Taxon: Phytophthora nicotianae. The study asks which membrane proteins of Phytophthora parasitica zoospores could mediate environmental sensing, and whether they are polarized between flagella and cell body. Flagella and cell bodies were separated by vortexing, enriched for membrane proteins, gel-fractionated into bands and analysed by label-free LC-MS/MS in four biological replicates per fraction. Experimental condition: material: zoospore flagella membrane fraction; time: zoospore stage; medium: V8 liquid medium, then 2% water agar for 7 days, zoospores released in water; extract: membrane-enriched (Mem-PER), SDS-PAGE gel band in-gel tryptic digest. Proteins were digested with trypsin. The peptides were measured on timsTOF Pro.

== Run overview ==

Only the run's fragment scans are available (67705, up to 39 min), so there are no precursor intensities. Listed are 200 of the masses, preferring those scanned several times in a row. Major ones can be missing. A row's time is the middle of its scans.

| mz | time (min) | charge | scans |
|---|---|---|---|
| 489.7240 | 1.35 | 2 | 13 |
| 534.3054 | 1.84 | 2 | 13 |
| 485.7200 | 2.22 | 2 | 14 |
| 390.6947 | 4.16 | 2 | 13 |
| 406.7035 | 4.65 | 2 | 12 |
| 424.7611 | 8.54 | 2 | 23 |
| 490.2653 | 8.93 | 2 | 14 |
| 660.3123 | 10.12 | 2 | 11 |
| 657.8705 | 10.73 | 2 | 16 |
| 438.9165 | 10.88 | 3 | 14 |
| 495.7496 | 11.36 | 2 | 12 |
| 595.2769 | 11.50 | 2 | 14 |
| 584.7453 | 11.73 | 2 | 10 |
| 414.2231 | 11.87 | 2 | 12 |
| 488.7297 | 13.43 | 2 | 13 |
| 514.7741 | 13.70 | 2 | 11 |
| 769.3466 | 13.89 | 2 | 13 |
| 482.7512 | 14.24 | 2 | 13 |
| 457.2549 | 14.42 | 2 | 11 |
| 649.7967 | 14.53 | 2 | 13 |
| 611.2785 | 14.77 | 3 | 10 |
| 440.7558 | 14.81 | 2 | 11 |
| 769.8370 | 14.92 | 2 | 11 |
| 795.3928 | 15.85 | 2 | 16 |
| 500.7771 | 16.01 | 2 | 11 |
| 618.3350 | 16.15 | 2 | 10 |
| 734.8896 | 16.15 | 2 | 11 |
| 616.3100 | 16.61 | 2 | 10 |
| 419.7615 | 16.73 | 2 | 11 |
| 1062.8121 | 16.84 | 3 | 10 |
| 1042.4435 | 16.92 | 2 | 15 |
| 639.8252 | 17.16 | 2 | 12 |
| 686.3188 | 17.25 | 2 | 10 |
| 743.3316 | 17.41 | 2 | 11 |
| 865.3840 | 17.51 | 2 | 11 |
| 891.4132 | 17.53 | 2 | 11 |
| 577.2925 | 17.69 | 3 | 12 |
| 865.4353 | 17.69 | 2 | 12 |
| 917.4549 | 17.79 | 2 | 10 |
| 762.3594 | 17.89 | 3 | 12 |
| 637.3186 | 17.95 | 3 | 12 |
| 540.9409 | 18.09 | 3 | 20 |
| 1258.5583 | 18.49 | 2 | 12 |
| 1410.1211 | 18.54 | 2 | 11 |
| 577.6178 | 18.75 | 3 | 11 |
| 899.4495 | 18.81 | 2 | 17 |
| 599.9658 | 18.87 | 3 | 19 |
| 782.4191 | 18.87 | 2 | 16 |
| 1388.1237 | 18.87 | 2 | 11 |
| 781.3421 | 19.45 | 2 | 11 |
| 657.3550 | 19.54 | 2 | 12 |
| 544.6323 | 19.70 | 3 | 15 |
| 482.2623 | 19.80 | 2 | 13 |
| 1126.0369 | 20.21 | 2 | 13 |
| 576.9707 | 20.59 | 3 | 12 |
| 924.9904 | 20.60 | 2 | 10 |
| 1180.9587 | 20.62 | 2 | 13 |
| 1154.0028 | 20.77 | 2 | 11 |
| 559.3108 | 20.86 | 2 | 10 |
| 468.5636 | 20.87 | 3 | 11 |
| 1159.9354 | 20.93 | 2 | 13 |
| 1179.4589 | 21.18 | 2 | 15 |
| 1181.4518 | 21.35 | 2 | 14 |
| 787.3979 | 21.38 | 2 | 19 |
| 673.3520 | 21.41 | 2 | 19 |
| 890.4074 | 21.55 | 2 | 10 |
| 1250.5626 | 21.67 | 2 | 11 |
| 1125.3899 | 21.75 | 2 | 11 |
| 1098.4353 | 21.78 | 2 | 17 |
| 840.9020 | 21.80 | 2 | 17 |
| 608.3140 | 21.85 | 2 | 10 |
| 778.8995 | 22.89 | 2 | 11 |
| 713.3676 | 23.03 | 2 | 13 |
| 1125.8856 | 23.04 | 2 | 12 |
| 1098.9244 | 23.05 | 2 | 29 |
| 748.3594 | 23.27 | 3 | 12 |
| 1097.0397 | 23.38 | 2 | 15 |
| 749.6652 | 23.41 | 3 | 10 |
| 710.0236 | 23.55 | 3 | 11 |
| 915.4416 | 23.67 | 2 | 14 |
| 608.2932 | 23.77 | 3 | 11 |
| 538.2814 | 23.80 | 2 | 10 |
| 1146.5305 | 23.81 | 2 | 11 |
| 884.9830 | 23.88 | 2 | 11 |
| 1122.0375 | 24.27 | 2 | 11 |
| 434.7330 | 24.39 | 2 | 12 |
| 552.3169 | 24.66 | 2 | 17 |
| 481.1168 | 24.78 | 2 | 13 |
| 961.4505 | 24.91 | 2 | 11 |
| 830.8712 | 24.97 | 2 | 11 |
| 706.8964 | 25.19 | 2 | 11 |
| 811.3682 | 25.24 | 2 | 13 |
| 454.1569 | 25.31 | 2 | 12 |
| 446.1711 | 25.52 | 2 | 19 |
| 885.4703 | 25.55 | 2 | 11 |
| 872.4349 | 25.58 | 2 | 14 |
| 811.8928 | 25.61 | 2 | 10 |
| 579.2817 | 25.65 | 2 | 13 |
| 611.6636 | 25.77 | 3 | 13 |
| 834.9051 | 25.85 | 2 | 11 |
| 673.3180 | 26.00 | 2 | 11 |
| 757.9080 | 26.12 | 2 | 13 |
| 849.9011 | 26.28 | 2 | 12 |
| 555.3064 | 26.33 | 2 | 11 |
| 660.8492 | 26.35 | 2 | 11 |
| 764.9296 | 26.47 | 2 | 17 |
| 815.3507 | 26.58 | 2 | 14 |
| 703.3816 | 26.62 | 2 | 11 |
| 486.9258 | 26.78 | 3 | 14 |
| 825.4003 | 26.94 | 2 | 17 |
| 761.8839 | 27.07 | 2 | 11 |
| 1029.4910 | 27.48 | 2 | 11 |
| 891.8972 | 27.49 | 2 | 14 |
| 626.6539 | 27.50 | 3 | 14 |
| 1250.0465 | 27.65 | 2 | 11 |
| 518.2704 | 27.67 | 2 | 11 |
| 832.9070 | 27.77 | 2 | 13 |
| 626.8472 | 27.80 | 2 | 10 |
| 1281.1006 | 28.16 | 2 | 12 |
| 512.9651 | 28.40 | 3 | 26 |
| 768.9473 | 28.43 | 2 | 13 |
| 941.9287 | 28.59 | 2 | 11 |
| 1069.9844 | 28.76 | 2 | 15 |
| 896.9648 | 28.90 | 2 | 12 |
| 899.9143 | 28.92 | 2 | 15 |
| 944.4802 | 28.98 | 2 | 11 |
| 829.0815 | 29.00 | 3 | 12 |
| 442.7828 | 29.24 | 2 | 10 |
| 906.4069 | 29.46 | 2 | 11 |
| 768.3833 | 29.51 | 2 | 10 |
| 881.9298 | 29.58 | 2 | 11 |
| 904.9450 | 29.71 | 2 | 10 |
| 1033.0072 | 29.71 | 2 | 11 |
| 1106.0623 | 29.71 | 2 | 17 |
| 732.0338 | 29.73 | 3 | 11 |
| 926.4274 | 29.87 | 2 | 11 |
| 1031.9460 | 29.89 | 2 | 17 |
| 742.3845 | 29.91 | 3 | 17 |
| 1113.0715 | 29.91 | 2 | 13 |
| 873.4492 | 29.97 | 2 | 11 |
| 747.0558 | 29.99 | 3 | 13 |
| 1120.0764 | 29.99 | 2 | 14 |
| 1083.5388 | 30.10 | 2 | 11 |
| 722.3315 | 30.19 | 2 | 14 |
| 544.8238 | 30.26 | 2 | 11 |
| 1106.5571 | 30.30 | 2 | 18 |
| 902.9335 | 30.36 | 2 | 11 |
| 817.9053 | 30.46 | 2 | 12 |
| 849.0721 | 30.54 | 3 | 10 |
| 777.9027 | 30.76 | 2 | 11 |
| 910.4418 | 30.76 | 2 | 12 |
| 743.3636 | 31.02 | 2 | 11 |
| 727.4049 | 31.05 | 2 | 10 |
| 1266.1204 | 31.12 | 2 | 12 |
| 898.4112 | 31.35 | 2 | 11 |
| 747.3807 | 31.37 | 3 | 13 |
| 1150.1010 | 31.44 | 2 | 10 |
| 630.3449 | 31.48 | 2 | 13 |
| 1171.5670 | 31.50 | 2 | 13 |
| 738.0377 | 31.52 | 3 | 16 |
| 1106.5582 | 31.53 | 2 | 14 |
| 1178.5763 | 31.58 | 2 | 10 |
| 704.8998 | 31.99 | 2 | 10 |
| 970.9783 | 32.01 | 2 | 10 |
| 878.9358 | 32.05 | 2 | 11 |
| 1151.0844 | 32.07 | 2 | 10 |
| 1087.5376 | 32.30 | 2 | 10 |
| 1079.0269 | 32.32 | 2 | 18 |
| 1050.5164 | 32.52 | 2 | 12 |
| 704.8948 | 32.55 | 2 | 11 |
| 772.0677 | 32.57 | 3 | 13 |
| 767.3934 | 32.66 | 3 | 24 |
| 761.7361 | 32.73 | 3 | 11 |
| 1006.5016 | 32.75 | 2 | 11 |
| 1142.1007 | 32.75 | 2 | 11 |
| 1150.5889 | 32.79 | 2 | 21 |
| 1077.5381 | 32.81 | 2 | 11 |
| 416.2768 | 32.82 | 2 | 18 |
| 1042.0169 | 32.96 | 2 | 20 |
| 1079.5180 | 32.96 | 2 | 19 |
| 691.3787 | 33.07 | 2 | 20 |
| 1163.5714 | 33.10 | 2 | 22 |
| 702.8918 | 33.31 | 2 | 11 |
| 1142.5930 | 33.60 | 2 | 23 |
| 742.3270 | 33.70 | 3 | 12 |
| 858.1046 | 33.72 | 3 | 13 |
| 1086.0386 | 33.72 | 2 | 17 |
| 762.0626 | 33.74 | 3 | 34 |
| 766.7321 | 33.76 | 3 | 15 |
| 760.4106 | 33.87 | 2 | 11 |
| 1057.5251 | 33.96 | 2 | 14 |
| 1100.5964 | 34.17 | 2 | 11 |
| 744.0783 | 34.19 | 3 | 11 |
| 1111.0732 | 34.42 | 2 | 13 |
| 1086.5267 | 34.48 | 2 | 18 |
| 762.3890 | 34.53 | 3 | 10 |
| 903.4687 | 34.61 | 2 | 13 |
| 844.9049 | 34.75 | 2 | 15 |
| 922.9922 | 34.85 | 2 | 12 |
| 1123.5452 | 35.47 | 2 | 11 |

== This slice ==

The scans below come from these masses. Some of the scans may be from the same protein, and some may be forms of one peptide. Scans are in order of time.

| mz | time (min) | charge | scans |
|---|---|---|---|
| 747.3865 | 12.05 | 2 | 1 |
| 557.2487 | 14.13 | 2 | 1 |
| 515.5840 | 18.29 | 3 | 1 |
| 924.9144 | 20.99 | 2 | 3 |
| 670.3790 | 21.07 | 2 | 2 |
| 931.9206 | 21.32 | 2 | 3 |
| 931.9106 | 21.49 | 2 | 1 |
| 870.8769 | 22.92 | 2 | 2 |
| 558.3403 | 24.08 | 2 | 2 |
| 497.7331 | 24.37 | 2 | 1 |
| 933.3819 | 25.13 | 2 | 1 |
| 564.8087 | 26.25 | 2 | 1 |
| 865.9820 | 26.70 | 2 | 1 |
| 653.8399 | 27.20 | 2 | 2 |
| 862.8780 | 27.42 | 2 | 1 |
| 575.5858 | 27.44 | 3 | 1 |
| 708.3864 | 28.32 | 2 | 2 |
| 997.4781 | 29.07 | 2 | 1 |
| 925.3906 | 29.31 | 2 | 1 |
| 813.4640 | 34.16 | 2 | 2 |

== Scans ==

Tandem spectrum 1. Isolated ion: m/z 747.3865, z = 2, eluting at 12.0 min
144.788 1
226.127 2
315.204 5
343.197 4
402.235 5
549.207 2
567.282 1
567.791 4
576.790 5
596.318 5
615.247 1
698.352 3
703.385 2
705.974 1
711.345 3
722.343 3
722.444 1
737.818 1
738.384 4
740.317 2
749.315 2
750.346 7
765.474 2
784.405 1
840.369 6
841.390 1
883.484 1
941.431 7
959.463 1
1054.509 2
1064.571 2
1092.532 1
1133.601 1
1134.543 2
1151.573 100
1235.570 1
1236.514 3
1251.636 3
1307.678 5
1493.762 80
Plausible peptides:
1. VSGVPITEDGHPTGK - 99%
Protein: Inosine-5'-monophosphate dehydrogenase (L914_10949, W2N7E4)
Identified fragments: a4 at 315.204, b4 at 343.197, y4 at 402.235, y11-H2O²⁺ at 567.282, y6 at 596.318, y7 at 711.345, parent-H2O²⁺ at 738.384, y8 at 840.369, y9 at 941.431, y10 at 1054.509, b11 at 1092.532, y11-NH3 at 1134.543, y11 at 1151.573, y13 at 1307.678, parent at 1493.762

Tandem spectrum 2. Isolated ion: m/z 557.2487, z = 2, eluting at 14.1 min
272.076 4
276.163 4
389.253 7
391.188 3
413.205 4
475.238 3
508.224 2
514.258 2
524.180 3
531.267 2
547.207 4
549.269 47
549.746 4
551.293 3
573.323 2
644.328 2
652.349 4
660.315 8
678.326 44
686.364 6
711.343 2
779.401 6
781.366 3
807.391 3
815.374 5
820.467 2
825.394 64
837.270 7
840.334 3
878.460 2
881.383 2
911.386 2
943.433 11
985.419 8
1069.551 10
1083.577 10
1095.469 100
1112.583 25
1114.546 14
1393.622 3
Plausible peptides:
1. QC(+57.02)FEC(+57.02)ITR - 99%
Protein: Enoyl reductase (ER) domain-containing protein (L914_00846, W2HMB4)
Identified fragments: y2 at 276.163, y3 at 389.253, y6²⁺ at 413.205, y4-H2O at 531.267, b4-H2O at 547.207, y5-H2O at 660.315, y5 at 678.326, y6-H2O at 807.391, y6 at 825.394, y7 at 985.419

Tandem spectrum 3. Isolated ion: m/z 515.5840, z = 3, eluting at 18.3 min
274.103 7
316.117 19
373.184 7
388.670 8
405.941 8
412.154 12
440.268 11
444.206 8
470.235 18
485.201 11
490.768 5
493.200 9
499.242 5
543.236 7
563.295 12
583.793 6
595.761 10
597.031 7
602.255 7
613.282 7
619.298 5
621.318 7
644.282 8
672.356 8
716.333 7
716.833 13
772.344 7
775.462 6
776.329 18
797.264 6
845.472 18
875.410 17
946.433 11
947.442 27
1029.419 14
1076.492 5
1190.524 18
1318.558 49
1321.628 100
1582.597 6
Plausible peptides:
1. LLGADEAVDYGHER - 90%
Protein: Enoyl reductase (ER) domain-containing protein (L914_00846, W2HMB4)
Identified fragments: internal-ADE at 316.117, y6²⁺ at 388.670, y10²⁺ at 595.761, y5-NH3 at 644.282, y13²⁺ at 716.333, y6 at 776.329, y7 at 875.410, y8 at 946.433, y10 at 1190.524, y12 at 1318.558

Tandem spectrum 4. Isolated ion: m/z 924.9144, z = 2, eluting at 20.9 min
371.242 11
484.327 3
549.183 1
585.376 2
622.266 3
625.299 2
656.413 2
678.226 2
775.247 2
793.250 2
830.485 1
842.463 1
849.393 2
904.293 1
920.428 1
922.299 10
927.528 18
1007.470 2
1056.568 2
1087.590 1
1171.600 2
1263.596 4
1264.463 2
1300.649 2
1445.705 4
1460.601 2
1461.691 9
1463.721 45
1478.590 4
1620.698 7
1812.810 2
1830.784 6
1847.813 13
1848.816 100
Plausible peptides:
1. LDC(+57.02)C(+57.02)EDEPSSATIPVR - 99%
Protein: glucan endo-1,3-beta-D-glucosidase (L915_19389, W2FSE0)
Identified fragments: y3 at 371.242, y4 at 484.327, b4 at 549.183, y5 at 585.376, y6 at 656.413, b5 at 678.226, b6-H2O at 775.247, b6 at 793.250, y8 at 830.485, b7-H2O at 904.293, b7 at 922.299, y9 at 927.528, y10 at 1056.568, y11 at 1171.600, b11 at 1264.463, y12 at 1300.649, b13 at 1478.590, y14 at 1620.698, parent at 1848.816

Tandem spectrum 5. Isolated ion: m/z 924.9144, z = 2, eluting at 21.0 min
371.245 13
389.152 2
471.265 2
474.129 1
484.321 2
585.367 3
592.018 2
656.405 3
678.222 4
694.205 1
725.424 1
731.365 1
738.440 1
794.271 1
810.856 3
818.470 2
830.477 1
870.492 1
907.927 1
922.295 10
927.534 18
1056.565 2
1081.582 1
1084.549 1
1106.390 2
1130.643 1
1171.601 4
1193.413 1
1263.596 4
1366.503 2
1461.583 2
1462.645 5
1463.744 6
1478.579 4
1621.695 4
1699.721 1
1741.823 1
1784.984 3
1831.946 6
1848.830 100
The same precursor as scan 4 and at about the same time. Shared peaks include that scan's y3, y4, y5, y6, y8, y9, y10 and y11.
Plausible peptides:
1. LDC(+57.02)C(+57.02)EDEPSSATIPVR - 99%
Protein: glucan endo-1,3-beta-D-glucosidase (L915_19389, W2FSE0)
Identified fragments: y3 at 371.245, b3 at 389.152, y4 at 484.321, y5 at 585.367, y6 at 656.405, b5 at 678.222, y7-H2O at 725.424, y14²⁺ at 810.856, y8 at 830.477, b7 at 922.295, y9 at 927.534, y10 at 1056.565, b9 at 1106.390, y11 at 1171.601, b10 at 1193.413, b13 at 1478.579

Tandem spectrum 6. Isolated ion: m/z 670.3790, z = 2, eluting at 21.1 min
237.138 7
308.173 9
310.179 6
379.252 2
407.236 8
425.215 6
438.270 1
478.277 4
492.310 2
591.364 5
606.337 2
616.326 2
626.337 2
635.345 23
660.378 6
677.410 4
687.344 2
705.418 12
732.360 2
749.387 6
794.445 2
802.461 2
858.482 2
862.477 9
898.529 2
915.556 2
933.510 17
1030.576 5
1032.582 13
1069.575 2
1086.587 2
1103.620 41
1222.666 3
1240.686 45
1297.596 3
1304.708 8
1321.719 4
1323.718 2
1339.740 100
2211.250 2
Plausible peptides:
1. VHAVALNPIDYK - 99%
Protein: Enoyl reductase (ER) domain-containing protein (L914_00846, W2HMB4)
Identified fragments: b2 at 237.138, b3 at 308.173, y2 at 310.179, b4 at 407.236, b5 at 478.277, b6 at 591.364, y5 at 635.345, a7 at 677.410, b7 at 705.418, y6-NH3 at 732.360, y6 at 749.387, b8 at 802.461, y7 at 862.477, b9-NH3 at 898.529, b9 at 915.556, y8 at 933.510, b10 at 1030.576, y9 at 1032.582, y10-NH3 at 1086.587, y10 at 1103.620, y11-H2O at 1222.666, y11 at 1240.686, parent at 1339.740

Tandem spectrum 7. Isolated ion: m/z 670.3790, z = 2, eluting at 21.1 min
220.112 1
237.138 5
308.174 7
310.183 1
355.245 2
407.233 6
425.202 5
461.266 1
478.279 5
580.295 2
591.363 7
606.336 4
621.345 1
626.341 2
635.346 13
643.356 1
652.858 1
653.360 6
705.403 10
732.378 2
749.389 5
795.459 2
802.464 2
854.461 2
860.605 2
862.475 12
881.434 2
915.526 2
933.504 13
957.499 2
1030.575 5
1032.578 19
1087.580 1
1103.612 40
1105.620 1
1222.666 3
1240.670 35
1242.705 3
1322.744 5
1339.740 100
Same precursor as scan 6 and at about the same time. The peaks in common include scan 6's b10, y5, y6, y7, y8, y9, y10 and y11.
Plausible peptides:
1. VHAVALNPIDYK - 99%
Protein: Enoyl reductase (ER) domain-containing protein (L914_00846, W2HMB4)
Identified fragments: b2 at 237.138, b3 at 308.174, b4 at 407.233, y3 at 425.202, b5 at 478.279, b6 at 591.363, y5 at 635.346, b7 at 705.403, y6 at 749.389, b8 at 802.464, y7 at 862.475, b9 at 915.526, y8 at 933.504, b10 at 1030.575, y9 at 1032.578, y10 at 1103.612, y11-H2O at 1222.666, y11 at 1240.670, parent at 1339.740

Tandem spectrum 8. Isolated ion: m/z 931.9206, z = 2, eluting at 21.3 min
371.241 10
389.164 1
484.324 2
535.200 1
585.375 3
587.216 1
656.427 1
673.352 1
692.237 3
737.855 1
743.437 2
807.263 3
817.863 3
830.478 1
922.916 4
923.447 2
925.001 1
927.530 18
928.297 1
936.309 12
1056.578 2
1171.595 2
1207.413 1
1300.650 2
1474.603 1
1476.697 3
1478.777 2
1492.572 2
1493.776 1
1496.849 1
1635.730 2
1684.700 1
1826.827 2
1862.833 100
Plausible peptides: unknown

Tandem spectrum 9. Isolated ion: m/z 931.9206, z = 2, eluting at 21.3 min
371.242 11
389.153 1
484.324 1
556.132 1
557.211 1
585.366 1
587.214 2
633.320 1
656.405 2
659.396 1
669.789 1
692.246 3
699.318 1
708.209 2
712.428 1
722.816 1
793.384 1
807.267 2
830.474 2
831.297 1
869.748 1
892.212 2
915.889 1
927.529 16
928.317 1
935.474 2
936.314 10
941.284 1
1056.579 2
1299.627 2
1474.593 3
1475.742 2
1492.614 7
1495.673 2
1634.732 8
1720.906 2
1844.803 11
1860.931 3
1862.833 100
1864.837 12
Against scan 4, this peptide measures about 14.01 Da heavier. The peaks in common include that scan's y3, y4, y5, y6, y8, y9 and y10. Moved by the same mass: scan 4's b5 to 692.246, b6 to 807.267, b7 to 936.314, b13 to 1492.614, y14 to 1634.732.
Plausible peptides:
1. LDC(+57.02)C(+71.04)EDEPSSATIPVR - 75%
Protein: glucan endo-1,3-beta-D-glucosidase (L915_19389, W2FSE0), if the peptide is right
Identified fragments: y3 at 371.242, b3 at 389.153, y4 at 484.324, y5 at 585.366, y6 at 656.405, b5 at 692.246, b6 at 807.267, y8 at 830.474, y9 at 927.529, b7 at 936.314, y10 at 1056.579, b13-H2O at 1474.593, b13 at 1492.614, y14 at 1634.732, parent at 1862.833

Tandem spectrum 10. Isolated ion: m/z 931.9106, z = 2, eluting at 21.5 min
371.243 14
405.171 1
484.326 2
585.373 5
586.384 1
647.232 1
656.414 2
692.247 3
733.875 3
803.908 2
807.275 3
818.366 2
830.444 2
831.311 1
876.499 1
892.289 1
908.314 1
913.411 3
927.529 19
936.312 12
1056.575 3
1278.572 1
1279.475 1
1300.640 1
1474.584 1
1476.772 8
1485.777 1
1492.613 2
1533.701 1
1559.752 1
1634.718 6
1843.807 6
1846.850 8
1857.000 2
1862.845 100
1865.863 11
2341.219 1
Compared with scan 4, the neutral mass is about 13.99 Da heavier. Shared peaks include scan 4's y3, y4, y5, y6, y9, y10 and y12. Shifted by that mass: that scan's b7 to 936.312, b13 to 1492.613, y14 to 1634.718.
Plausible peptides:
1. LDC(+71.04)C(+57.02)EDEPSSATIPVR - 90%
Protein: glucan endo-1,3-beta-D-glucosidase (L915_19389, W2FSE0)
Identified fragments: y3 at 371.243, y4 at 484.326, y5 at 585.373, y6 at 656.414, b5 at 692.247, b6 at 807.275, a7 at 908.314, y9 at 927.529, b7 at 936.312, y10 at 1056.575, y12 at 1300.640, b13-H2O at 1474.584, b13 at 1492.613, y14 at 1634.718, parent at 1862.845

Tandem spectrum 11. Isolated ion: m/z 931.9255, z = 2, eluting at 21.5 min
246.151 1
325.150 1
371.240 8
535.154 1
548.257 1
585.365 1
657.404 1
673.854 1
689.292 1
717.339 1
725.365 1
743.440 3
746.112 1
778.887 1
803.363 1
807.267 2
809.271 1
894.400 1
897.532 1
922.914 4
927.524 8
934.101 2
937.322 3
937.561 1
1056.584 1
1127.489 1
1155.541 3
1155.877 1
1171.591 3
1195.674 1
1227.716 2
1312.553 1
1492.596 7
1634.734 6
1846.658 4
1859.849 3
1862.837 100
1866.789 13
Plausible peptides:
1. LDC(+71.04)C(+57.02)EDEPSSATIPVR - 40%
Protein: glucan endo-1,3-beta-D-glucosidase (L915_19389, W2FSE0), if the peptide is right
Identified fragments: y3 at 371.240, y5 at 585.365, y7 at 743.440, b6 at 807.267, parent-H2O²⁺ at 922.914, y9 at 927.524, y10 at 1056.584, y11 at 1171.591, b13 at 1492.596, y14 at 1634.734, parent at 1862.837

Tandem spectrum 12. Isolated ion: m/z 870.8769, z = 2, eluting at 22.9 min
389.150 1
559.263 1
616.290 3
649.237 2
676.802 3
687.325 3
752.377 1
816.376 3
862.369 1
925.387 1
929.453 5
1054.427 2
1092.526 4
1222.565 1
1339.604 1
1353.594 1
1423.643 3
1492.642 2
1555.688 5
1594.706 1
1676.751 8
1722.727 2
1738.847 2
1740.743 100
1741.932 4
Plausible peptides:
1. ADMAMEYLEAGHAM(+15.99)GK - 99%
Protein: Enoyl reductase (ER) domain-containing protein (L914_00846, W2HMB4)
Identified fragments: b4 at 389.150, y5 at 559.263, y6 at 616.290, b6 at 649.237, y12²⁺ at 676.802, y7 at 687.325, y8-CH4SO at 752.377, y8 at 816.376, parent-NH3²⁺ at 862.369, b8 at 925.387, y9 at 929.453, b9 at 1054.427, y10 at 1092.526, y13 at 1423.643, parent at 1740.743

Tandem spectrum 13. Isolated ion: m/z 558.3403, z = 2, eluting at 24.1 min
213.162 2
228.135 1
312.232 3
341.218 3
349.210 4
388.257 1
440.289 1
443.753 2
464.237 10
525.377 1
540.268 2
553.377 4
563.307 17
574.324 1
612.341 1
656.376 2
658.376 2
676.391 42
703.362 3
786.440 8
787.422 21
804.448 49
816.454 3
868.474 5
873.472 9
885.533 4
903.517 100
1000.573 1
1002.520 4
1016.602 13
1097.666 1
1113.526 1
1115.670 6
Plausible peptides:
1. VIVQLVDTTK - 99%
Protein: Enoyl reductase (ER) domain-containing protein (L914_00846, W2HMB4)
Identified fragments: b2 at 213.162, internal-VQ at 228.135, b3 at 312.232, internal-IVQ at 341.218, y3 at 349.210, b4 at 440.289, y8-NH3²⁺ at 443.753, y4 at 464.237, a5 at 525.377, b5 at 553.377, y5 at 563.307, y6-H2O at 658.376, y6 at 676.391, y7-H2O at 786.440, y7-NH3 at 787.422, y7 at 804.448, y8 at 903.517, y9 at 1016.602, parent at 1115.670

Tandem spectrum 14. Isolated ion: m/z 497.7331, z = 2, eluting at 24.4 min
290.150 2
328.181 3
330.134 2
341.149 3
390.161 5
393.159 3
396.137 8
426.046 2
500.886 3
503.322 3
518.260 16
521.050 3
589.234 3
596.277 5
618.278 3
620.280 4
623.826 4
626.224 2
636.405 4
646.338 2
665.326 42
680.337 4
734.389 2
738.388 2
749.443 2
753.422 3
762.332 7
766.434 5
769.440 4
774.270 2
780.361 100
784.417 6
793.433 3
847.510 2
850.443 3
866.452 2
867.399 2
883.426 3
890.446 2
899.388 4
Plausible peptides:
1. DVDFIDDR - 95%
Protein: Inosine-5'-monophosphate dehydrogenase (L914_10949, W2N7E4)
Identified fragments: y2 at 290.150, b3 at 330.134, y4 at 518.260, y5 at 665.326, y6 at 780.361

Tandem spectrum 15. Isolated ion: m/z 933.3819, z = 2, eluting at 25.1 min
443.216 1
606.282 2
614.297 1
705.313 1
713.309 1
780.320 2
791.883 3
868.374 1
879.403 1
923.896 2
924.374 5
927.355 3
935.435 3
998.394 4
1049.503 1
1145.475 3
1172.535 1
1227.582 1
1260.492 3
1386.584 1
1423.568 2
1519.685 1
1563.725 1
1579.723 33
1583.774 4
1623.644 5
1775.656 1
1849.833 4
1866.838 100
Plausible peptides:
1. ELAEYDFAM(+15.99)DC(+57.02)TGEAK - 90%
Protein: Enoyl reductase (ER) domain-containing protein (L914_00846, W2HMB4)
Identified fragments: b4 at 443.216, b5 at 606.282, y7 at 780.320, b7 at 868.374, parent-H2O²⁺ at 924.374, y8 at 927.355, y9 at 998.394, y10 at 1145.475, y11 at 1260.492, y12 at 1423.568, y14 at 1623.644

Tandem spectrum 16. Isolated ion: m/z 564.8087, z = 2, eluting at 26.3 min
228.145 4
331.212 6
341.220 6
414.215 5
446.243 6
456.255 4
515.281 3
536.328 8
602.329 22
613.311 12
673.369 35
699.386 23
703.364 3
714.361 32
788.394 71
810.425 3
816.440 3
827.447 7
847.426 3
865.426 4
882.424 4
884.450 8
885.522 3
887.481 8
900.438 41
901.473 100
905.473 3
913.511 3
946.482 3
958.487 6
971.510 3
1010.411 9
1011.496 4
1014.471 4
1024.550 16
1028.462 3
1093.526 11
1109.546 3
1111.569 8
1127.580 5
Plausible peptides:
1. NLLDAGVDGVR - 99%
Protein: Inosine-5'-monophosphate dehydrogenase (L914_10949, W2N7E4)
Identified fragments: y3 at 331.212, b3 at 341.220, y4 at 446.243, b4 at 456.255, y6 at 602.329, y7 at 673.369, y8 at 788.394, y9-NH3 at 884.450, y9 at 901.473

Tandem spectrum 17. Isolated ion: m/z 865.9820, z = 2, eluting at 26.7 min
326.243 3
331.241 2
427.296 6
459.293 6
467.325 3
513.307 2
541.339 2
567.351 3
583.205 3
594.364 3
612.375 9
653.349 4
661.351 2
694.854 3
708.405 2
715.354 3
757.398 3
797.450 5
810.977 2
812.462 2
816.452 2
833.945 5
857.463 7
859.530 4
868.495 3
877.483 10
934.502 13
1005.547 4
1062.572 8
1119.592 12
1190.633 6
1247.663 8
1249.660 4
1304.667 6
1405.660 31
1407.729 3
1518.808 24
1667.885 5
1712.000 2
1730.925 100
Plausible peptides:
1. VLITGGAGGAGSM(+15.99)AIQIAK - 99%
Protein: Enoyl reductase (ER) domain-containing protein (L914_00846, W2HMB4)
Identified fragments: b3 at 326.243, y3 at 331.241, b4 at 427.296, y4 at 459.293, b6 at 541.339, b7-H2O at 594.364, b7 at 612.375, y16-NH3²⁺ at 694.854, b9-H2O at 708.405, b10 at 797.450, y18²⁺ at 816.452, parent-NH3²⁺ at 857.463, y8 at 877.483, y9 at 934.502, y10 at 1005.547, y11 at 1062.572, y12 at 1119.592, y13 at 1190.633, y14 at 1247.663, y15 at 1304.667, y17 at 1518.808

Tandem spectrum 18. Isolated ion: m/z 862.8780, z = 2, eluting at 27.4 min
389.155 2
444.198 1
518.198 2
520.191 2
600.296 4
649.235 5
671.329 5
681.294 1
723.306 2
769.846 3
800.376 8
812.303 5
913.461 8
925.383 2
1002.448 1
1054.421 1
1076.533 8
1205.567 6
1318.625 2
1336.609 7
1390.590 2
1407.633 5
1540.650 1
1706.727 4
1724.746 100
Against scan 12, this peptide measures about 16.00 Da lighter. Shared peaks include scan 12's b4, b6, b8 and b9. Moved by the same mass: scan 12's y6 to 600.296, y7 to 671.329, y8 to 800.376, y9 to 913.461, y10 to 1076.533.
Plausible peptides:
1. ADMAMEYLEAGHAMGK - 99%
Protein: Enoyl reductase (ER) domain-containing protein (L914_00846, W2HMB4)
Identified fragments: b4 at 389.155, b5 at 520.191, y6 at 600.296, b6 at 649.235, y7 at 671.329, y14²⁺ at 769.846, y8 at 800.376, b7 at 812.303, y9 at 913.461, b8 at 925.383, b9 at 1054.421, y10 at 1076.533, y11 at 1205.567, y12 at 1336.609, b13 at 1390.590, y13 at 1407.633, parent at 1724.746

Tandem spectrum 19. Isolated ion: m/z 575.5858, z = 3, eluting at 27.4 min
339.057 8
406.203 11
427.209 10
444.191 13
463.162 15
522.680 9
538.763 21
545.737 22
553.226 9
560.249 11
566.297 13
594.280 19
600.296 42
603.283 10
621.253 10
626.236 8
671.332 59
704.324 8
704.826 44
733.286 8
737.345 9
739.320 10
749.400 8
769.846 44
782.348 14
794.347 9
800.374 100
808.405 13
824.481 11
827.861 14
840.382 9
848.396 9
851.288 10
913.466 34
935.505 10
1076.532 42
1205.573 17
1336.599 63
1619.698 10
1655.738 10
The same neutral mass as scan 18, in a different charge state and at about the same time. The peaks in common include that scan's y6, y7, y8, y9, y10, y11, y12 and y14²⁺.
Plausible peptides:
1. ADMAMEYLEAGHAMGK - 99%
Protein: Enoyl reductase (ER) domain-containing protein (L914_00846, W2HMB4)
Identified fragments: y10²⁺ at 538.763, y11-H2O²⁺ at 594.280, y6 at 600.296, y11²⁺ at 603.283, y7 at 671.332, y13²⁺ at 704.324, y14²⁺ at 769.846, y8-H2O at 782.348, y8 at 800.374, y9 at 913.466, y10 at 1076.532, y11 at 1205.573, y12 at 1336.599

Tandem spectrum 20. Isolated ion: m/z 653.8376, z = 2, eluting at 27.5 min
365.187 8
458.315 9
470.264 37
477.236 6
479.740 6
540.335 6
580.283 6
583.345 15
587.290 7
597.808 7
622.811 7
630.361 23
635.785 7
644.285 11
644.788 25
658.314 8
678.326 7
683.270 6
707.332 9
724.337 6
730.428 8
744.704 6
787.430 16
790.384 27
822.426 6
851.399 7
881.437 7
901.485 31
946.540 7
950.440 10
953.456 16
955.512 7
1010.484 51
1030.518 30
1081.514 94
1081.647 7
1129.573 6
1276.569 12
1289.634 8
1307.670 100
Plausible peptides:
1. LYENGFIPEPK - 99%
Protein: Inosine-5'-monophosphate dehydrogenase (L914_10949, W2N7E4)
Identified fragments: y4 at 470.264, y5 at 583.345, b6 at 724.337, y6 at 730.428, y7 at 787.430, y8 at 901.485, y9 at 1030.518

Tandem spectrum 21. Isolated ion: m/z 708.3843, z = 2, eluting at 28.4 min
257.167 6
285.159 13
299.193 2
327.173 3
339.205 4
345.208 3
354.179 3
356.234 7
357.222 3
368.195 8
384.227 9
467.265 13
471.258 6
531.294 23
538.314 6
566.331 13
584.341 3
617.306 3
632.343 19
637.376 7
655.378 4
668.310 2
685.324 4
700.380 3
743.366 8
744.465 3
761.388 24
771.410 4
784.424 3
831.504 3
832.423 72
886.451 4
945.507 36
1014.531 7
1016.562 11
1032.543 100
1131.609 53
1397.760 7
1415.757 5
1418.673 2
Plausible peptides:
1. GGAVVSIAETPTWK - 99%
Protein: Enoyl reductase (ER) domain-containing protein (L914_00846, W2HMB4)
Identified fragments: b4 at 285.159, b5 at 384.227, b6 at 471.258, y4 at 531.294, b7-H2O at 566.331, b7 at 584.341, y5 at 632.343, b8 at 655.378, y6 at 761.388, b9 at 784.424, y7 at 832.423, y8 at 945.507, y9-H2O at 1014.531, y9 at 1032.543, y10 at 1131.609, parent at 1415.757

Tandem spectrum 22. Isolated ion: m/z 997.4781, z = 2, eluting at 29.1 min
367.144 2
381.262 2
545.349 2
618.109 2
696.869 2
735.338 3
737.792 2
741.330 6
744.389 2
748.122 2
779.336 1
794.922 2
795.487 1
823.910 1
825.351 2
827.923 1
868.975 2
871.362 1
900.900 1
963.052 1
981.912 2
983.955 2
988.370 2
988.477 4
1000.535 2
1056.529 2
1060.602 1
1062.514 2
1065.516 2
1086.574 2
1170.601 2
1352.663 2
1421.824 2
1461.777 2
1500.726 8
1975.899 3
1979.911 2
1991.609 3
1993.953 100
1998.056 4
Plausible peptides:
1. LNDNGQVTSDEEFTGVLR - 60%
Protein: glucan endo-1,3-beta-D-glucosidase (L915_19389, W2FSE0), if the peptide is right
Identified fragments: y5 at 545.349, parent-H2O²⁺ at 988.477, y9 at 1065.516, y12 at 1352.663, parent at 1993.953

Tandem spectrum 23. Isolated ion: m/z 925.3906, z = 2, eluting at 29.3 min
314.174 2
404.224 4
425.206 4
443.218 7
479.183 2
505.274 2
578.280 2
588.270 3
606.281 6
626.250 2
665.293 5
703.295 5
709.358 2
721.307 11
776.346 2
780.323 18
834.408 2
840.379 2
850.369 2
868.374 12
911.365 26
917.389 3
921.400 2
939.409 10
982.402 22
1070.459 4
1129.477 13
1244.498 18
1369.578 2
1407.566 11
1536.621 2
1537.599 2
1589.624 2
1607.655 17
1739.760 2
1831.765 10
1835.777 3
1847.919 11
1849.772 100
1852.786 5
Relative to scan 15, this peptide measures about 15.98 Da lighter. Shared peaks include scan 15's b4, b5, b7 and y7. Moved by the same mass: that scan's y8 to 911.365, y9 to 982.402, y10 to 1129.477, y11 to 1244.498, y12 to 1407.566.
Plausible peptides:
1. ELAEYDFAMDC(+57.02)TGEAK - 99%
Protein: Enoyl reductase (ER) domain-containing protein (L914_00846, W2HMB4)
Identified fragments: b3 at 314.174, y4 at 404.224, b4-H2O at 425.206, b4 at 443.218, internal-AEYD at 479.183, y5 at 505.274, b5-H2O at 588.270, b5 at 606.281, y6 at 665.293, b6-H2O at 703.295, b6 at 721.307, y7 at 780.323, a7 at 840.379, b7-H2O at 850.369, b7 at 868.374, y8 at 911.365, b8-H2O at 921.400, b8 at 939.409, y9 at 982.402, b9 at 1070.459, y10 at 1129.477, y11 at 1244.498, y12 at 1407.566, y13 at 1536.621, y14-H2O at 1589.624, y14 at 1607.655, parent at 1849.772

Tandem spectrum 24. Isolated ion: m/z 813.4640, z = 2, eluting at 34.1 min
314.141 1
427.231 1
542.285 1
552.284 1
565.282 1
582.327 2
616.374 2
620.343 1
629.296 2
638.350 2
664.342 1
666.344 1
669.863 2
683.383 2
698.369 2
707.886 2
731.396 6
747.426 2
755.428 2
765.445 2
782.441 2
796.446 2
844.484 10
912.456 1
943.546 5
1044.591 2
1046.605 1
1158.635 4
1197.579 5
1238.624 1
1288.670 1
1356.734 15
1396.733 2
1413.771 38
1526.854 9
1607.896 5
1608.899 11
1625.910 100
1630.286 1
Plausible peptides:
1. VLGPTNTVLDLDQLK - 99%
Protein: Inosine-5'-monophosphate dehydrogenase (L914_10949, W2N7E4)
Identified fragments: b6 at 582.327, y5 at 616.374, b7-NH3 at 666.344, y12-H2O²⁺ at 669.863, b7 at 683.383, y13-H2O²⁺ at 698.369, y6 at 731.396, b8 at 782.441, y7 at 844.484, y8 at 943.546, y9 at 1044.591, y10 at 1158.635, y12 at 1356.734, y13-NH3 at 1396.733, y13 at 1413.771, y14 at 1526.854, parent at 1625.910

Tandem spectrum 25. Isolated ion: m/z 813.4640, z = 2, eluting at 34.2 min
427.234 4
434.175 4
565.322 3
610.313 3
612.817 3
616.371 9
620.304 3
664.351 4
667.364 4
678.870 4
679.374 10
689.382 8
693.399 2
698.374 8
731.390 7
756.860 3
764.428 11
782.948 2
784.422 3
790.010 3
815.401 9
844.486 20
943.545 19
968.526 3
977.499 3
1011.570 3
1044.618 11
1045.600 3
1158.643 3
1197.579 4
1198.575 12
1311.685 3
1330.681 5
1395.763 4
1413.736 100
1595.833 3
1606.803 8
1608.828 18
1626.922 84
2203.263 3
Same precursor as scan 24 and at about the same time. Recurring here: scan 24's y5, y6, y7, y8 and y10.
Plausible peptides:
1. VLGPTNTVLDLDQLK - 99%
Protein: Inosine-5'-monophosphate dehydrogenase (L914_10949, W2N7E4)
Identified fragments: y5 at 616.371, y12²⁺ at 678.870, y13-H2O²⁺ at 698.374, y6 at 731.390, b8-H2O at 764.428, y7 at 844.486, y8 at 943.545, y10 at 1158.643, y13-H2O at 1395.763, y13 at 1413.736

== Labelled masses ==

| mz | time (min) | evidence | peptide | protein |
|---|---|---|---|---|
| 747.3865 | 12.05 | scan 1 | VSGVPITEDGHPTGK | Inosine-5'-monophosphate dehydrogenase (W2N7E4) |
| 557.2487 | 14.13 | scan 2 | QC(+57.02)FEC(+57.02)ITR | Enoyl reductase (ER) domain-containing protein (W2HMB4) |
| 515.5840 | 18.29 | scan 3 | LLGADEAVDYGHER | Enoyl reductase (ER) domain-containing protein (W2HMB4) |
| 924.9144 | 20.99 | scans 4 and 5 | LDC(+57.02)C(+57.02)EDEPSSATIPVR | glucan endo-1,3-beta-D-glucosidase (W2FSE0) |
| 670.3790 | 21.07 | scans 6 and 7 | VHAVALNPIDYK | Enoyl reductase (ER) domain-containing protein (W2HMB4) |
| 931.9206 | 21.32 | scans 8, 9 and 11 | LDC(+57.02)C(+71.04)EDEPSSATIPVR (uncertain) | glucan endo-1,3-beta-D-glucosidase (W2FSE0), if the peptide is right |
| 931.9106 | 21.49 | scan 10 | LDC(+71.04)C(+57.02)EDEPSSATIPVR | glucan endo-1,3-beta-D-glucosidase (W2FSE0) |
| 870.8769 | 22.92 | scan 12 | ADMAMEYLEAGHAM(+15.99)GK | Enoyl reductase (ER) domain-containing protein (W2HMB4) |
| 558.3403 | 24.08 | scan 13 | VIVQLVDTTK | Enoyl reductase (ER) domain-containing protein (W2HMB4) |
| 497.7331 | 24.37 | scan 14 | DVDFIDDR | Inosine-5'-monophosphate dehydrogenase (W2N7E4) |
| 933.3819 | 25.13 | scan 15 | ELAEYDFAM(+15.99)DC(+57.02)TGEAK | Enoyl reductase (ER) domain-containing protein (W2HMB4) |
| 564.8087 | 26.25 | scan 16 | NLLDAGVDGVR | Inosine-5'-monophosphate dehydrogenase (W2N7E4) |
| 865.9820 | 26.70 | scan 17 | VLITGGAGGAGSM(+15.99)AIQIAK | Enoyl reductase (ER) domain-containing protein (W2HMB4) |
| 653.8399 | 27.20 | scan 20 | LYENGFIPEPK | Inosine-5'-monophosphate dehydrogenase (W2N7E4) |
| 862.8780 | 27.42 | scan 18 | ADMAMEYLEAGHAMGK | Enoyl reductase (ER) domain-containing protein (W2HMB4) |
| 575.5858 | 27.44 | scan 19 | ADMAMEYLEAGHAMGK | Enoyl reductase (ER) domain-containing protein (W2HMB4) |
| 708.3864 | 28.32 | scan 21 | GGAVVSIAETPTWK | Enoyl reductase (ER) domain-containing protein (W2HMB4) |
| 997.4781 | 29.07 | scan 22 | LNDNGQVTSDEEFTGVLR (uncertain) | glucan endo-1,3-beta-D-glucosidase (W2FSE0), if the peptide is right |
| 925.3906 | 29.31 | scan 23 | ELAEYDFAMDC(+57.02)TGEAK | Enoyl reductase (ER) domain-containing protein (W2HMB4) |
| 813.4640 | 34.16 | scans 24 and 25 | VLGPTNTVLDLDQLK | Inosine-5'-monophosphate dehydrogenase (W2N7E4) |

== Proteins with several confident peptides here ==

- Scans 1, 14, 16, 20, 24 and 25: 5 peptides of Inosine-5'-monophosphate dehydrogenase (L914_10949, W2N7E4). These scans cover residues 102-142, 151-158 and 300-310 of its 499 residues.
- Scans 2, 3, 6, 7, 12, 13, 15, 17, 18, 19, 21 and 23: 8 peptides of Enoyl reductase (ER) domain-containing protein (L914_00846, W2HMB4). These scans cover residues 35-46, 148-166, 188-201, 205-242 and 317-342 of its 344 residues.